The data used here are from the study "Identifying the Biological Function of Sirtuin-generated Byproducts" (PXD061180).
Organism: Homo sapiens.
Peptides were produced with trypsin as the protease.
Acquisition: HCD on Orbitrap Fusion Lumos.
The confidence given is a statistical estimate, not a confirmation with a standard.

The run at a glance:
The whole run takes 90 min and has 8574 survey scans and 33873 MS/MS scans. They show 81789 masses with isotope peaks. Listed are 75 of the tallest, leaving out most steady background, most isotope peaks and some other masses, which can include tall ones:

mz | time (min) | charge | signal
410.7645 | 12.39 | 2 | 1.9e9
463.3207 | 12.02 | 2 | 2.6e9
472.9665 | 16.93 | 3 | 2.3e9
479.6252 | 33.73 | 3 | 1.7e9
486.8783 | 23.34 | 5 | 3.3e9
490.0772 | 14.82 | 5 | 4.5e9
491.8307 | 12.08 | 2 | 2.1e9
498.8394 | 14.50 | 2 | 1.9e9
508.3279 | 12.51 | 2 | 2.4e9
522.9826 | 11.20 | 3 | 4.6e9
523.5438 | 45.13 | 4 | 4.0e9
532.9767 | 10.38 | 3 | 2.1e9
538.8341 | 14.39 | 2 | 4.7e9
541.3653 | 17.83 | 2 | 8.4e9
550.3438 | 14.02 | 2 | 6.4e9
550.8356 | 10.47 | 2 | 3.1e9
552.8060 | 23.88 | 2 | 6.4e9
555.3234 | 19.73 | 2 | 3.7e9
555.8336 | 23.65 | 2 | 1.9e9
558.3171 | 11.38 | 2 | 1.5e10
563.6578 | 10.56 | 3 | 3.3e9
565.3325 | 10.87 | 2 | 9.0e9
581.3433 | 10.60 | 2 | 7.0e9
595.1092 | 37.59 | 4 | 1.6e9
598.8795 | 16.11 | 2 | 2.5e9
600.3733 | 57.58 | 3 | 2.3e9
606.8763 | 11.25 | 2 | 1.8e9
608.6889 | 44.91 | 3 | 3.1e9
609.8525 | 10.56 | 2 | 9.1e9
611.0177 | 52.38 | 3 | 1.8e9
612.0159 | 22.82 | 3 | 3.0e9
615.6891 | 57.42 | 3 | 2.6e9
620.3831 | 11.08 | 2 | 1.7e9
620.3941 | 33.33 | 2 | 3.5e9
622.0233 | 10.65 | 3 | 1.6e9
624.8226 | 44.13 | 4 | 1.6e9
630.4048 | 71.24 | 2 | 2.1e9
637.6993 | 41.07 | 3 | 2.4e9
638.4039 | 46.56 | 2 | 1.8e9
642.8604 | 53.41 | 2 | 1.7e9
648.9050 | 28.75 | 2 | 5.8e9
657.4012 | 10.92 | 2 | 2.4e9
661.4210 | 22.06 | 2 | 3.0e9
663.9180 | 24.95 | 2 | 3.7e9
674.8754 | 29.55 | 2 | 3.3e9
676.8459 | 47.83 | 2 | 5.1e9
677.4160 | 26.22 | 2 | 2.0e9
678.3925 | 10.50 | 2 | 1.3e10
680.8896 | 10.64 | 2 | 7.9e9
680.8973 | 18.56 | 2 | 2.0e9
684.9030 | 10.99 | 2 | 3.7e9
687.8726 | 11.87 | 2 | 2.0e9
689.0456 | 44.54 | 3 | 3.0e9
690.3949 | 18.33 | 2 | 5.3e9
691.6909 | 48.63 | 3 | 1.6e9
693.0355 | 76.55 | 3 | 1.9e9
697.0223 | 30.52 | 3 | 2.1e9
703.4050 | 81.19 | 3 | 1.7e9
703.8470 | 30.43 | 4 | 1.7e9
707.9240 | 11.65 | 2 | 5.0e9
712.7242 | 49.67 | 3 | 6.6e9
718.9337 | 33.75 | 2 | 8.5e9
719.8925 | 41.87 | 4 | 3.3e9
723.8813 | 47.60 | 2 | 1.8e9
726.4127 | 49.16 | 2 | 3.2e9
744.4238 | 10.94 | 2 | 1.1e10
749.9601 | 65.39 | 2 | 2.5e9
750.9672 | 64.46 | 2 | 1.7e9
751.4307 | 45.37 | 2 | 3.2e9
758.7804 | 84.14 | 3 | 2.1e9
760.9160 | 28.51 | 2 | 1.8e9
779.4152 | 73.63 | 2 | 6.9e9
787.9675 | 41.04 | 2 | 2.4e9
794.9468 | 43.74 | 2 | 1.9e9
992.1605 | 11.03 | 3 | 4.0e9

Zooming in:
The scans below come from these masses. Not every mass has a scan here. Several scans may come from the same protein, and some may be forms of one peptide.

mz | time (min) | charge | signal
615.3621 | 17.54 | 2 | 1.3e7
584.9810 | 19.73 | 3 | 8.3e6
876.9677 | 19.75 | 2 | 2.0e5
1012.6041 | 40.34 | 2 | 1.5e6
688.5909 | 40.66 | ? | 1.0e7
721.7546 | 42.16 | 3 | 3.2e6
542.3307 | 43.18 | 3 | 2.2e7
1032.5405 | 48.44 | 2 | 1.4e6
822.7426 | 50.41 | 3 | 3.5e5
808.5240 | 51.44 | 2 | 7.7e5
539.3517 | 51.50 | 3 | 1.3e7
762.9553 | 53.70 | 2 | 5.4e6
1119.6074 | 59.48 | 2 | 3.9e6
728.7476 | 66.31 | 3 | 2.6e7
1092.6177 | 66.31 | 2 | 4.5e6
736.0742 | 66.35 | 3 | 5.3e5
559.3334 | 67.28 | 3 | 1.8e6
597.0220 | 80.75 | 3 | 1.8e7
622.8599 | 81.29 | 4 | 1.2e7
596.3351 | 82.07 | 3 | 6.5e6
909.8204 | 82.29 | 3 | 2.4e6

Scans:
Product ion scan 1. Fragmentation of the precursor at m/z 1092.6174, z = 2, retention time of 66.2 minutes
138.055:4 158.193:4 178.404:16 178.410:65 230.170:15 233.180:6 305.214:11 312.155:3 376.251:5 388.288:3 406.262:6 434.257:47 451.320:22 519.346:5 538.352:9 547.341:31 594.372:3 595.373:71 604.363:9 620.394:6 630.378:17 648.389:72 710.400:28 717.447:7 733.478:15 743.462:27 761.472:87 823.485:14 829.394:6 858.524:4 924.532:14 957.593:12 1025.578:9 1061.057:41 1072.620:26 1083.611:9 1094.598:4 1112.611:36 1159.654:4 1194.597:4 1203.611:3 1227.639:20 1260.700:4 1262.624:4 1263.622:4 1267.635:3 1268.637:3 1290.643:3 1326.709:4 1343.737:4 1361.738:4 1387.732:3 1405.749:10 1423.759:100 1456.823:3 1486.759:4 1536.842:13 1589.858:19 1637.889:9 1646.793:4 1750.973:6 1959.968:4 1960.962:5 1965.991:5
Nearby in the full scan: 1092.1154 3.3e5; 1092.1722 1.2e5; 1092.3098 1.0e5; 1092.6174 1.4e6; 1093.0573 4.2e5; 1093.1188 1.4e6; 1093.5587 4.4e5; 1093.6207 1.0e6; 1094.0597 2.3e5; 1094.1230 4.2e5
Possible peptides: {"[TMTpro]-ELTLPVDSTTLDGSK[TMTpro]": 0.99}
Protein: Dyslexia-associated protein KIAA0319-like protein (KIAA0319L, Q8IZA0)
Annotation:
451.320  y1
538.352  y2
595.373  y3
710.400  y4
823.485  y5
924.532  y6
1025.578  y7
1112.611  y8
1227.639  y9
1326.709  y10
1423.759  y11
1536.842  y12
1637.889  y13
1750.973  y14
434.257  b1
547.341  b2
648.389  b3
761.472  b4
858.524  b5
957.593  b6
1072.620  b7
1159.654  b8
1260.700  b9
1361.738  b10
1589.858  b12
1094.598  y8-H2O
1405.749  y11-H2O
630.378  b3-H2O
743.462  b4-H2O
1343.737  b10-H2O
1456.823  b11-H2O
406.262  a1
519.346  a2
620.394  a3
733.478  a4
1083.611  p-H2O++
312.155  PVD internal
305.214  cleaved tag

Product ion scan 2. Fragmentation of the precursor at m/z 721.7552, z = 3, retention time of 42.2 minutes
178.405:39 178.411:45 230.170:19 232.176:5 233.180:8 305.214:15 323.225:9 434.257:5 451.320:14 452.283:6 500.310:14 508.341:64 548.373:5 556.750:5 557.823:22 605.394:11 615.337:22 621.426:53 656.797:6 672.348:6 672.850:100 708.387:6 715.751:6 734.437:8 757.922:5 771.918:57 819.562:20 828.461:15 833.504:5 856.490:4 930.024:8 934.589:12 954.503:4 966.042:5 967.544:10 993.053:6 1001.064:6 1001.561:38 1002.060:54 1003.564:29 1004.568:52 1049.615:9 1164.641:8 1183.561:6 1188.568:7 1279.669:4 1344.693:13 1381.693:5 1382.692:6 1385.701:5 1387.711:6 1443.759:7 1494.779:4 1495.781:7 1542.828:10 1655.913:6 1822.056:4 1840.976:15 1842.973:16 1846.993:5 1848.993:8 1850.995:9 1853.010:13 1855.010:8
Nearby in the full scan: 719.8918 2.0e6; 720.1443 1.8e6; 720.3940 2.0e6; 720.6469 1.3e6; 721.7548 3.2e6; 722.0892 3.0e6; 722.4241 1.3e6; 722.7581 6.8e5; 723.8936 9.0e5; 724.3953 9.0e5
Possible peptides: {"[TMTpro]-FK[TMTpro]DDDDVVIGK[TMTpro]": 0.99}
Protein: Actin-related protein 2/3 complex subunit 2 (ARPC2, O15144)
Annotation:
451.320  y1
508.341  y2
621.426  y3
819.562  y5
934.589  y6
1049.615  y7
1164.641  y8
1279.669  y9
856.490  y10++
452.283  b1
500.310  b3++
557.823  b4++
615.337  b5++
1344.693  b6
672.850  b6++
1443.759  b7
1542.828  b8
771.918  b8++
1655.913  b9
828.461  b9++
715.751  p-H2O+++
305.214  cleaved tag

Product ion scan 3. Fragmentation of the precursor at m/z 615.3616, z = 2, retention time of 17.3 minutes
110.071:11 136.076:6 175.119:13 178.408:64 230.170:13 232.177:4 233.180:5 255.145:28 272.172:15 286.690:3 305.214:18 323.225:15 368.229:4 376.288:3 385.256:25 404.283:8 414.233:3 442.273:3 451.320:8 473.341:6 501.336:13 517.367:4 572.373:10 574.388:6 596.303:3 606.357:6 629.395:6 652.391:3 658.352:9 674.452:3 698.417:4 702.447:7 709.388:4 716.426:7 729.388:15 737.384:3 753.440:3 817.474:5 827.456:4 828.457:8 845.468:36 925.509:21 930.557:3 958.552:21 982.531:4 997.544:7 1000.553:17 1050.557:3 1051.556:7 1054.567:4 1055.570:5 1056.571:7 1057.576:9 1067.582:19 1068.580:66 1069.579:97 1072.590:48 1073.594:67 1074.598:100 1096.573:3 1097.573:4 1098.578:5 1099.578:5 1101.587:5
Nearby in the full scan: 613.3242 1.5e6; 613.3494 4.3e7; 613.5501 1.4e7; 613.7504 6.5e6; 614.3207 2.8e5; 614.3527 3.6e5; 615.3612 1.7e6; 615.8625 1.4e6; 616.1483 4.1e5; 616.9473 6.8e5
Possible peptides: {"[TMTpro]-PVAGSELPR": 0.99}
Protein: Thymidylate synthase (TYMS, P04818)
Annotation:
175.119  y1
272.172  y2
385.256  y3
658.352  y6
729.388  y7
828.457  y8
501.336  b2
572.373  b3
629.395  b4
716.426  b5
845.468  b6
958.552  b7
255.145  y2-NH3
368.229  y3-NH3
698.417  b5-H2O
827.456  b6-H2O
473.341  a2
817.474  a6
930.557  a7
606.357  p-H2O++
305.214  cleaved tag

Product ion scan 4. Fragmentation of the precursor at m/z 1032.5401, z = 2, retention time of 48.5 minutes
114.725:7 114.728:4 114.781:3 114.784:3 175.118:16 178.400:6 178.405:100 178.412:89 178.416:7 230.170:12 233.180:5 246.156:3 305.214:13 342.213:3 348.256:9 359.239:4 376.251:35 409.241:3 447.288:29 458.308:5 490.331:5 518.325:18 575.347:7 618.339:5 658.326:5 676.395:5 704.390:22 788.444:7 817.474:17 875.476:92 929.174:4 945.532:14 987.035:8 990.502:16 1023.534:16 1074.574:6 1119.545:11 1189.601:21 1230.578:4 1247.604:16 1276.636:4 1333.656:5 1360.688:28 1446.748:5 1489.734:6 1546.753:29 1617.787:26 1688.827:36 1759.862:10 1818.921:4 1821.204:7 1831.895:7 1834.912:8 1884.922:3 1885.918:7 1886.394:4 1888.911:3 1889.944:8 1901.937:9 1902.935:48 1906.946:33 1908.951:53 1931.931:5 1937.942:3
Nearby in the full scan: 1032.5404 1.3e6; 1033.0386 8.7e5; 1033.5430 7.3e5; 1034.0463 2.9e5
Possible peptides: {"[TMTpro]-AAAGELQEDSGLC[Carbamidomethyl]VLAR": 0.99}
Protein: EF-hand domain-containing protein D2 (EFHD2, Q96C19)
Annotation:
175.118  y1
246.156  y2
359.239  y3
458.308  y4
618.339  y5
788.444  y7
875.476  y8
990.502  y9
1119.545  y10
1247.604  y11
1360.688  y12
1489.734  y13
1546.753  y14
1617.787  y15
1688.827  y16
376.251  b1
447.288  b2
518.325  b3
575.347  b4
704.390  b5
817.474  b6
945.532  b7
1074.574  b8
1189.601  b9
1276.636  b10
1333.656  b11
1446.748  b12
1818.921  b15
1889.944  b16
342.213  y3-NH3
1230.578  y11-NH3
348.256  a1
490.331  a3
676.395  a5
1023.534  p-H2O++
305.214  cleaved tag

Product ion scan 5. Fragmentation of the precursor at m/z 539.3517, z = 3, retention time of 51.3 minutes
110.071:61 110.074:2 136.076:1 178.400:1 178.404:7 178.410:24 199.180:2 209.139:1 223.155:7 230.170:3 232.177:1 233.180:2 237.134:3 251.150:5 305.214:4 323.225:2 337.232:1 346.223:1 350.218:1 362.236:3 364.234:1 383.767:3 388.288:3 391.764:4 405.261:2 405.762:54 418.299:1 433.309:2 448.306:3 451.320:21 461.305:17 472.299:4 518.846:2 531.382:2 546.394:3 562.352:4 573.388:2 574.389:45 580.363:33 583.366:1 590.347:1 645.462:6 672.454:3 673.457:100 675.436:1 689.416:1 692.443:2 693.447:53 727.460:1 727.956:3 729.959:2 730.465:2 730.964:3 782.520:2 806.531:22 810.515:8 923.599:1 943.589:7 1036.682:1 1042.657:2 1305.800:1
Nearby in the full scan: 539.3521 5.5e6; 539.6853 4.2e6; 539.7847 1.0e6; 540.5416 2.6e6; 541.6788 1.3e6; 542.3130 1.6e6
Possible peptides: {"[TMTpro]-GVIVHIIEK[TMTpro]": 0.99}
Protein: Proteasome subunit beta type-3 (PSMB3, P49720)
Annotation:
451.320  y1
580.363  y2
693.447  y3
806.531  y4
943.589  y5
472.299  y5++
1042.657  y6
362.236  b1
461.305  b2
574.389  b3
673.457  b4
810.515  b5
405.762  b5++
923.599  b6
1036.682  b7
518.846  b7++
583.366  b8++
562.352  y2-H2O
675.436  y3-H2O
433.309  a2
546.394  a3
645.462  a4
782.520  a5
209.139  VH-CO internal
223.155  HI-CO internal
237.134  VH internal
251.150  HI internal
350.218  IVH internal
364.234  HII internal
110.071  imm(H)
305.214  cleaved tag

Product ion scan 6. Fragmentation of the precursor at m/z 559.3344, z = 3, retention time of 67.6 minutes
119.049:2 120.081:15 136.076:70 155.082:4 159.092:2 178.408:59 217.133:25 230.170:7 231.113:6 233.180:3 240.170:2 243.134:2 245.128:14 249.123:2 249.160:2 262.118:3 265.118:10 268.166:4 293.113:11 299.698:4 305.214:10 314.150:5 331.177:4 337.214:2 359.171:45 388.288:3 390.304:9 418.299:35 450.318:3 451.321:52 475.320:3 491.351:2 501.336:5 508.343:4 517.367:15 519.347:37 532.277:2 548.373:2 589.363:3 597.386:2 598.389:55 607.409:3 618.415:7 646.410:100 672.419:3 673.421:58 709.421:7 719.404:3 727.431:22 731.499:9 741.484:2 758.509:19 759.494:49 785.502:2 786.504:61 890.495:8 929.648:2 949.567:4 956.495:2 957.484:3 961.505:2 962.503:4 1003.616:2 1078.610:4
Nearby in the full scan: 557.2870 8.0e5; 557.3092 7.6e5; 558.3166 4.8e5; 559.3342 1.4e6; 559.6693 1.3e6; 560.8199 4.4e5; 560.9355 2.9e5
Possible peptides: {"[TMTpro]-LTPGLYEFK[TMTpro]": 0.99}
Protein: Dyslexia-associated protein KIAA0319-like protein (KIAA0319L, Q8IZA0)
Annotation:
451.321  y1
598.389  y2
299.698  y2++
727.431  y3
890.495  y4
418.299  b1
519.347  b2
673.421  b4
786.504  b5
949.567  b6
1078.610  b7
709.421  y3-H2O
501.336  b2-H2O
390.304  a1
491.351  a2
758.509  a5
155.082  PG internal
265.118  YE-CO internal
268.166  PGL internal
293.113  YE internal
120.081  imm(F)
136.076  imm(Y)
305.214  cleaved tag

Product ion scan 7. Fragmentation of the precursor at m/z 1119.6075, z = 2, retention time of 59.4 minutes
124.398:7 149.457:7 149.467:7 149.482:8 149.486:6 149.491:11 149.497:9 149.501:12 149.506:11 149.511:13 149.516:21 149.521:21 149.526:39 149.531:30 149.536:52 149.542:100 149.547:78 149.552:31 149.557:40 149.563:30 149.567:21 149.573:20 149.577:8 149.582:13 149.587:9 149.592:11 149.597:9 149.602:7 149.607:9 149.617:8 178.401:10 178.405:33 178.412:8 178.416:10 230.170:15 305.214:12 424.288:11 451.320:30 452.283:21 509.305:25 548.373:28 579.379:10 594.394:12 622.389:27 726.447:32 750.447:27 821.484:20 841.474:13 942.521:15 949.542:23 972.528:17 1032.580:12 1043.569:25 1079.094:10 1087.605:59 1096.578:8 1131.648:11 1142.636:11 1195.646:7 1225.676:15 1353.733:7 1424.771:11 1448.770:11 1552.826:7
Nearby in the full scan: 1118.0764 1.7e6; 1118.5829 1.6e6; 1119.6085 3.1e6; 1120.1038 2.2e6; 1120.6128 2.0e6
Possible peptides: {"[TMTpro]-FGIQAQM[Oxidation]VTTDFQK[TMTpro]": 0.99}
Protein: Proteasome subunit beta type-3 (PSMB3, P49720)
Annotation:
451.320  y1
579.379  y2
726.447  y3
841.474  y4
942.521  y5
1043.569  y6
1142.636  y7
452.283  b1
509.305  b2
622.389  b3
750.447  b4
821.484  b5
949.542  b6
1096.578  b7
1195.646  b8
1225.676  y8-CH4SO
1353.733  y9-CH4SO
1424.771  y10-CH4SO
1552.826  y11-CH4SO
1032.580  b7-CH4SO
1131.648  b8-CH4SO
1448.770  b11-CH4SO
424.288  a1
594.394  a3
1087.605  p-CH4SO++
305.214  cleaved tag

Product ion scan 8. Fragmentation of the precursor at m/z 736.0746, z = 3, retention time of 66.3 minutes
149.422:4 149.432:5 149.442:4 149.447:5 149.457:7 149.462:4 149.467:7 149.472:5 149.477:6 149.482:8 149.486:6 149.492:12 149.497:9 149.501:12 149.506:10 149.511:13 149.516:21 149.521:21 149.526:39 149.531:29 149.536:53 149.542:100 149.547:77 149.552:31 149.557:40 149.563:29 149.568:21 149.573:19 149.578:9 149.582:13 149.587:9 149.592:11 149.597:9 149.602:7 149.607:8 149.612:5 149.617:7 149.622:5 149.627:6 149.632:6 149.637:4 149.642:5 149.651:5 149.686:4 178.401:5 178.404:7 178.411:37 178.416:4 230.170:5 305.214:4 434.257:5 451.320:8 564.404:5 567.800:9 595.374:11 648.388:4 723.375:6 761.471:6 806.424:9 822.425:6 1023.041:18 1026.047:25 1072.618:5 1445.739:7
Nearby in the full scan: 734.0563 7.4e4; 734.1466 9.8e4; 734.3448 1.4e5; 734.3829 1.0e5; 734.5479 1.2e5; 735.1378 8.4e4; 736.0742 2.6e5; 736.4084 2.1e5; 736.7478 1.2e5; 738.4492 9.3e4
Possible peptides: {"[TMTpro]-ELTLPVDSTTLDGSK[TMTpro] + a sodium ion in place of a proton (+21.982 Da) (site open)": 0.40}
Protein: Dyslexia-associated protein KIAA0319-like protein (KIAA0319L, Q8IZA0), if the peptide is right
Annotation:
451.320  y1
595.374  y3
567.800  y8++
1445.739  y11
723.375  y11++
434.257  b1
648.388  b3
761.471  b4
1072.618  b7
305.214  cleaved tag

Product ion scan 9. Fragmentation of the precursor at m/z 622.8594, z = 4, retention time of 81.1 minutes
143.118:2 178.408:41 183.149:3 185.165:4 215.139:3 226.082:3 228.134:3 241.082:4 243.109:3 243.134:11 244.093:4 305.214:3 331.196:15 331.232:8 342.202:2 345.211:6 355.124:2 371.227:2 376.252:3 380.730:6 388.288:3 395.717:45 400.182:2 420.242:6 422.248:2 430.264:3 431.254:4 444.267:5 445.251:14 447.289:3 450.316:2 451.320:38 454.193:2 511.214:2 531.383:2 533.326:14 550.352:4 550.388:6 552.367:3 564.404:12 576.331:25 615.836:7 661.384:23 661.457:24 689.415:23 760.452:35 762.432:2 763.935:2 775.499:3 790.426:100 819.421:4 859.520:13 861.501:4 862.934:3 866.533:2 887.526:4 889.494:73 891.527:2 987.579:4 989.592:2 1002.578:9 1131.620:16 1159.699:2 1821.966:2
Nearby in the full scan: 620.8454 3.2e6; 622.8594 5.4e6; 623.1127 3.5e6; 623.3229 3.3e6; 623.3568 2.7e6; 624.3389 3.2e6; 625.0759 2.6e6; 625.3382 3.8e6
Possible peptides: {"[TMTpro]-AAELAVQNEVGLVDNPLK[TMTpro]": 0.99}
Protein: DnaJ homolog subfamily C member 17 (DNAJC17, Q9NVM6)
Annotation:
451.320  y1
564.404  y2
661.457  y3
331.232  y3++
775.499  y4
989.592  y6
1159.699  y8
376.252  b1
447.289  b2
576.331  b3
689.415  b4
760.452  b5
859.520  b6
987.579  b7
400.182  NEVG internal
305.214  cleaved tag

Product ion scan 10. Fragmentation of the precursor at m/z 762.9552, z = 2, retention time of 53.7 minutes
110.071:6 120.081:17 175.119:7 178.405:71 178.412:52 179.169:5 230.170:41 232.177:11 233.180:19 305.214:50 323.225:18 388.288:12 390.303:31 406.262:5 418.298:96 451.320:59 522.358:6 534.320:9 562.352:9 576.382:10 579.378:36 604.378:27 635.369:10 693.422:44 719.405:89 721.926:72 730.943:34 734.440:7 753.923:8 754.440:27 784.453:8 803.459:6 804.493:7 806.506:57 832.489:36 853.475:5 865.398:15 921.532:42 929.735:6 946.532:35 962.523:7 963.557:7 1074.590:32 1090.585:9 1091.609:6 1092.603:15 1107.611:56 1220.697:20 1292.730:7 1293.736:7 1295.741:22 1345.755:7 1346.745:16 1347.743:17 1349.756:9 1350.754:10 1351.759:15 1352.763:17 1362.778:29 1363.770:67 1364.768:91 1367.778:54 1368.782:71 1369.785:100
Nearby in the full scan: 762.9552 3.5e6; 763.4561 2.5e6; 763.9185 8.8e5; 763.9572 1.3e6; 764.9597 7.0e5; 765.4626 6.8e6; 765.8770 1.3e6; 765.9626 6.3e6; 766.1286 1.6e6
Possible peptides: {"[TMTpro]-LWDLNQK[TMTpro]": 0.99}
Protein: Apoptotic protease-activating factor 1 (APAF1, O14727)
Annotation:
451.320  y1
579.378  y2
693.422  y3
806.506  y4
921.532  y5
1107.611  y6
418.298  b1
604.378  b2
719.405  b3
832.489  b4
946.532  b5
1074.590  b6
562.352  y2-NH3
1090.585  y6-NH3
390.303  a1
576.382  a2
804.493  a4
754.440  p-NH3++
305.214  cleaved tag

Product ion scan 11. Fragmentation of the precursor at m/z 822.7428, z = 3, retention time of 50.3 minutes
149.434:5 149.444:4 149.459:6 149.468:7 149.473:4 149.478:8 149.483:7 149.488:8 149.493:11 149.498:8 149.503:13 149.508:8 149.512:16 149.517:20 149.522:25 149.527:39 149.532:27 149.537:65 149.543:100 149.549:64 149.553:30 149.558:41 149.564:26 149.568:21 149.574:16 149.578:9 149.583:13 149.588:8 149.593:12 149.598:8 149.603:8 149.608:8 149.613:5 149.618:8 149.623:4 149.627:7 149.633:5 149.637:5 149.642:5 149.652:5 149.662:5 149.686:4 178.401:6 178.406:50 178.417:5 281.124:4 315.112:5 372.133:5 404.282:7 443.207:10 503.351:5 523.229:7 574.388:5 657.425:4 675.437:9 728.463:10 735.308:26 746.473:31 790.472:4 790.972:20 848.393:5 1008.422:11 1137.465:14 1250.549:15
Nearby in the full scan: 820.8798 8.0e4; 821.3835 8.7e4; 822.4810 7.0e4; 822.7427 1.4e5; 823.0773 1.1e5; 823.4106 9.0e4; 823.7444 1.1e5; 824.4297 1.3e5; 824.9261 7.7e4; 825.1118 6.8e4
Possible peptides: {"[TMTpro]-VVATAPGC[Carbamidomethyl]GVIEC[Carbamidomethyl]IPDC[Carbamidomethyl]TSR": 0.99}
Protein: Putative phosphatidylinositol 4-kinase alpha-like protein P2 (PI4KAP2, A4QPH2) (or a close relative)
Annotation:
523.229  y4
735.308  y6
848.393  y7
1008.422  y8
1137.465  y9
1250.549  y10
404.282  b1
503.351  b2
574.388  b3
675.437  b4
746.473  b5
657.425  b4-H2O
728.463  b5-H2O

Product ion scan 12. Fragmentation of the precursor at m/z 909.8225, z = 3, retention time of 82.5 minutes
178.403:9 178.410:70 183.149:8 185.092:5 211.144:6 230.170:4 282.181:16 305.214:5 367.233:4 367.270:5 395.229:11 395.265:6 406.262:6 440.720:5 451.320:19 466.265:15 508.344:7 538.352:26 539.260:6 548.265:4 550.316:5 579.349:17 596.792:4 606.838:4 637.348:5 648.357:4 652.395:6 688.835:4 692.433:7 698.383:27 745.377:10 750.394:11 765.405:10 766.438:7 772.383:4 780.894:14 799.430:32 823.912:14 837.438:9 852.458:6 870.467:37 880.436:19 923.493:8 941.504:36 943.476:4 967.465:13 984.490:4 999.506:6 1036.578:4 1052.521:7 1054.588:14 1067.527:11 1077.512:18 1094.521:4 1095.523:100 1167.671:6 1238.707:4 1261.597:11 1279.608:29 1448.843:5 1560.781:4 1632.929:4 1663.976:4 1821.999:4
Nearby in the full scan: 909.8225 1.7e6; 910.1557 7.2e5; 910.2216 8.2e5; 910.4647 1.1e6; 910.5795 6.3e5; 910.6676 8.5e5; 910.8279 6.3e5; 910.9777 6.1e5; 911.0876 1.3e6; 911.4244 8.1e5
Possible peptides: {"[TMTpro]-TSGSQDSQPSPLALLAATC[Carbamidomethyl]SK[TMTpro]": 0.99}
Protein: Transcription factor Sp4 (SP4, Q02446)
Annotation:
451.320  y1
538.352  y2
698.383  y3
799.430  y4
870.467  y5
941.504  y6
1054.588  y7
1167.671  y8
1238.707  y9
1448.843  y11
1632.929  y13
406.262  b1
550.316  b3
637.348  b4
765.405  b5
880.436  b6
967.465  b7
1095.523  b8
1279.608  b10
1560.781  b13
852.458  y5-H2O
923.493  y6-H2O
1036.578  y7-H2O
1077.512  b8-H2O
1261.597  b10-H2O
1067.527  a8
183.149  PL-CO internal
185.092  PS internal
211.144  PL internal
282.181  PLA internal
395.229  PSPL internal
395.265  PLAL internal
466.265  PSPLA internal
579.349  PSPLAL internal
305.214  cleaved tag

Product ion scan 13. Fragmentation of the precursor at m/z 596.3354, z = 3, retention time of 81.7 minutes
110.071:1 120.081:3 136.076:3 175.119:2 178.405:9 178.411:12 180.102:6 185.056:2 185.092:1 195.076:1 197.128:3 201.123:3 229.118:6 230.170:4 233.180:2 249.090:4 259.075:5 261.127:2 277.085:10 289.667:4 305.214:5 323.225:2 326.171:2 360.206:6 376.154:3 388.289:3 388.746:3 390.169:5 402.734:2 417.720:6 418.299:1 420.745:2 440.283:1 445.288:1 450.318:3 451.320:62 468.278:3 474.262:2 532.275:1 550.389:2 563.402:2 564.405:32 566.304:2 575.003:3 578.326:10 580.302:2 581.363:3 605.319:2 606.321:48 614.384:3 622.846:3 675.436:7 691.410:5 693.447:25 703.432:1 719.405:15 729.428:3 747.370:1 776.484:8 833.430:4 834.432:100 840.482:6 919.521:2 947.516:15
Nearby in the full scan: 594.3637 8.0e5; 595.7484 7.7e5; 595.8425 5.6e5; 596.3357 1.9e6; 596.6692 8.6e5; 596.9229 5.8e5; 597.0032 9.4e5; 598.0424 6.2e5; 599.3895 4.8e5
Possible peptides: {"[TMTpro]-D[Dehydrated]GFIDLM[Oxidation]ELK[TMTpro]": 0.85}
Protein: EF-hand domain-containing protein D2 (EFHD2, Q96C19) (or a close relative)
Annotation:
451.320  y1
564.405  y2
693.447  y3
840.482  y4
420.745  y4++
606.321  b3
719.405  b4
834.432  b5
947.516  b6
675.436  y3-H2O
776.484  y4-CH4SO
388.746  y4-CH4SO++
468.278  y5-H2O++
578.326  a3
691.410  a4
919.521  a6
575.003  p-CH4SO+++
201.123  ID-CO internal
229.118  ID internal
249.090  M[Oxidation]E-CO internal
259.075  M[Oxidation]E-H2O internal
261.127  LM[Oxidation] internal
277.085  M[Oxidation]E internal
376.154  DLM[Oxidation] internal
390.169  LM[Oxidation]E internal
120.081  imm(F)
305.214  cleaved tag

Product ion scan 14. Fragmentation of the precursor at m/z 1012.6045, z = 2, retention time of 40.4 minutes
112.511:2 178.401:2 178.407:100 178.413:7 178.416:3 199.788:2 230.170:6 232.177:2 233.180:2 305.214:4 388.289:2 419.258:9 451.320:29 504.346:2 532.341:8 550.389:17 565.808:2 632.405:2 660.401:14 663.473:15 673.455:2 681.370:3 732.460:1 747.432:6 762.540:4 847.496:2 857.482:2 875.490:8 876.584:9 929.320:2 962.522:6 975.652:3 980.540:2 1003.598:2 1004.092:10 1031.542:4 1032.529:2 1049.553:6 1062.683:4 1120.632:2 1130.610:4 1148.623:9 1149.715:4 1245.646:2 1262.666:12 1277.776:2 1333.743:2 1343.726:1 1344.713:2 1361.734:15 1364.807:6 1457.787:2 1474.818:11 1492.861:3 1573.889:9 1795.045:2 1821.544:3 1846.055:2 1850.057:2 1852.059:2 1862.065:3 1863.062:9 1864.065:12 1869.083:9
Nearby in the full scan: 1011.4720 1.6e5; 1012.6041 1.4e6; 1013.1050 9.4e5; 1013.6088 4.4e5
Possible peptides: {"[TMTpro]-NLQSQSSVNVIVK[TMTpro]": 0.99}
Protein: Dyslexia-associated protein KIAA0319-like protein (KIAA0319L, Q8IZA0)
Annotation:
451.320  y1
550.389  y2
663.473  y3
762.540  y4
876.584  y5
975.652  y6
1062.683  y7
1149.715  y8
1277.776  y9
1364.807  y10
1492.861  y11
419.258  b1
532.341  b2
660.401  b3
747.432  b4
875.490  b5
962.522  b6
1049.553  b7
1148.623  b8
1262.666  b9
1361.734  b10
1474.818  b11
1573.889  b12
857.482  b5-H2O
1031.542  b7-H2O
1032.529  b7-NH3
1130.610  b8-H2O
1245.646  b9-NH3
1343.726  b10-H2O
1344.713  b10-NH3
1457.787  b11-NH3
504.346  a2
632.405  a3
847.496  a5
1120.632  a8
1333.743  a10
1003.598  p-H2O++
1004.092  p-NH3++
305.214  cleaved tag

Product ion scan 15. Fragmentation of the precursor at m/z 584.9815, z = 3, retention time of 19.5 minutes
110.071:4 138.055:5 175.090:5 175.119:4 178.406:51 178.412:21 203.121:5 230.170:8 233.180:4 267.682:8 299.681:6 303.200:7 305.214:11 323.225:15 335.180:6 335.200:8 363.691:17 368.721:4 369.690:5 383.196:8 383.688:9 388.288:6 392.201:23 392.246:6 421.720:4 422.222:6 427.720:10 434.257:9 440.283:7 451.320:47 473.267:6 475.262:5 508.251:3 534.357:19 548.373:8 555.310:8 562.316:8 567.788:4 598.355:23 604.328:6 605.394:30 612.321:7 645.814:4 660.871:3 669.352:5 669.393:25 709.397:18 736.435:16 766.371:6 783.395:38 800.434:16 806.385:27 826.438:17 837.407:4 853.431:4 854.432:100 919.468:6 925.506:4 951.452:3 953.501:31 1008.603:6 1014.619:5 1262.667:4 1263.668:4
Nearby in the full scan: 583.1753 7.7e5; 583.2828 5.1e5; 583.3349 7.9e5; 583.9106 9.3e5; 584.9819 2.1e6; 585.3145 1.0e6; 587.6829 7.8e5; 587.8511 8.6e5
Possible peptides: {"[TMTpro]-SYNGGAVMAM[Oxidation]K[TMTpro]": 0.99}
Protein: Proteasome subunit beta type-3 (PSMB3, P49720)
Annotation:
451.320  y1
598.355  y2
299.681  y2++
669.393  y3
335.200  y3++
800.434  y4
392.246  b1
555.310  b2
669.352  b3
783.395  b5
854.432  b6
953.501  b7
534.357  y2-CH4SO
267.682  y2-CH4SO++
605.394  y3-CH4SO
303.200  y3-CH4SO++
736.435  y4-CH4SO
766.371  b5-NH3
837.407  b6-NH3
826.438  a6
925.506  a7
305.214  cleaved tag

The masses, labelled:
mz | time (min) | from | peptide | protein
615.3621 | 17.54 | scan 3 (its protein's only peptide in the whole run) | [TMTpro]-PVAGSELPR | TYMS (rests on one peptide)
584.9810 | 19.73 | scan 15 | [TMTpro]-SYNGGAVMAM[Oxidation]K[TMTpro] | PSMB3
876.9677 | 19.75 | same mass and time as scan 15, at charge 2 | [TMTpro]-SYNGGAVMAM[Oxidation]K[TMTpro] | PSMB3
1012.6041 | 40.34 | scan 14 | [TMTpro]-NLQSQSSVNVIVK[TMTpro] | KIAA0319L
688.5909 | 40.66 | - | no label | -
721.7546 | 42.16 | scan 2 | [TMTpro]-FK[TMTpro]DDDDVVIGK[TMTpro] | ARPC2
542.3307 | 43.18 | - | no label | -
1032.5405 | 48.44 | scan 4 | [TMTpro]-AAAGELQEDSGLC[Carbamidomethyl]VLAR | EFHD2
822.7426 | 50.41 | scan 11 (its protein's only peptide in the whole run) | [TMTpro]-VVATAPGC[Carbamidomethyl]GVIEC[Carbamidomethyl]IPDC[Carbamidomethyl]TSR | PI4KAP2 (or a close relative) (rests on one peptide)
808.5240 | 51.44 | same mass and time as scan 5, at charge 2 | [TMTpro]-GVIVHIIEK[TMTpro] | PSMB3
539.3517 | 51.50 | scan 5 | [TMTpro]-GVIVHIIEK[TMTpro] | PSMB3
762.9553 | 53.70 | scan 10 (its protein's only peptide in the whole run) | [TMTpro]-LWDLNQK[TMTpro] | APAF1 (rests on one peptide)
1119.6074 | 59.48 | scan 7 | [TMTpro]-FGIQAQM[Oxidation]VTTDFQK[TMTpro] | PSMB3
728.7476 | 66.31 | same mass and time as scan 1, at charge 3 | [TMTpro]-ELTLPVDSTTLDGSK[TMTpro] | KIAA0319L
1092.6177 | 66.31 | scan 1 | [TMTpro]-ELTLPVDSTTLDGSK[TMTpro] | KIAA0319L
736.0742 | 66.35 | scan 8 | [TMTpro]-ELTLPVDSTTLDGSK[TMTpro] with a sodium ion in place of a proton (+21.982 Da) (unlocalised) (only a guess) | KIAA0319L, if the peptide is right
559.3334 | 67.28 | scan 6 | [TMTpro]-LTPGLYEFK[TMTpro] | KIAA0319L
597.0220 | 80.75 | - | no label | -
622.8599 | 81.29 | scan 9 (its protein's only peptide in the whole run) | [TMTpro]-AAELAVQNEVGLVDNPLK[TMTpro] | DNAJC17 (rests on one peptide)
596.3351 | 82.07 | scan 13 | [TMTpro]-D[Dehydrated]GFIDLM[Oxidation]ELK[TMTpro] | EFHD2 (or a close relative)
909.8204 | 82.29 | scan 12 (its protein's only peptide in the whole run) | [TMTpro]-TSGSQDSQPSPLALLAATC[Carbamidomethyl]SK[TMTpro] | SP4 (rests on one peptide)

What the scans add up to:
- Scans 1, 6 and 14: 3 peptides of Dyslexia-associated protein KIAA0319-like protein (KIAA0319L, Q8IZA0). These scans cover residues 372-380, 608-622 and 674-686 of its 1049 residues. Scan 8 may belong here too.
- Scans 4 and 13: 2 peptides of EF-hand domain-containing protein D2 (EFHD2, Q96C19). These scans cover residues 109-118 and 160-176 of its 240 residues. 1 of the peptides could also come from a close relative.
- Scans 5, 7 and 15: 3 peptides of Proteasome subunit beta type-3 (PSMB3, P49720). These scans cover residues 5-15, 28-41 and 184-192 of its 205 residues.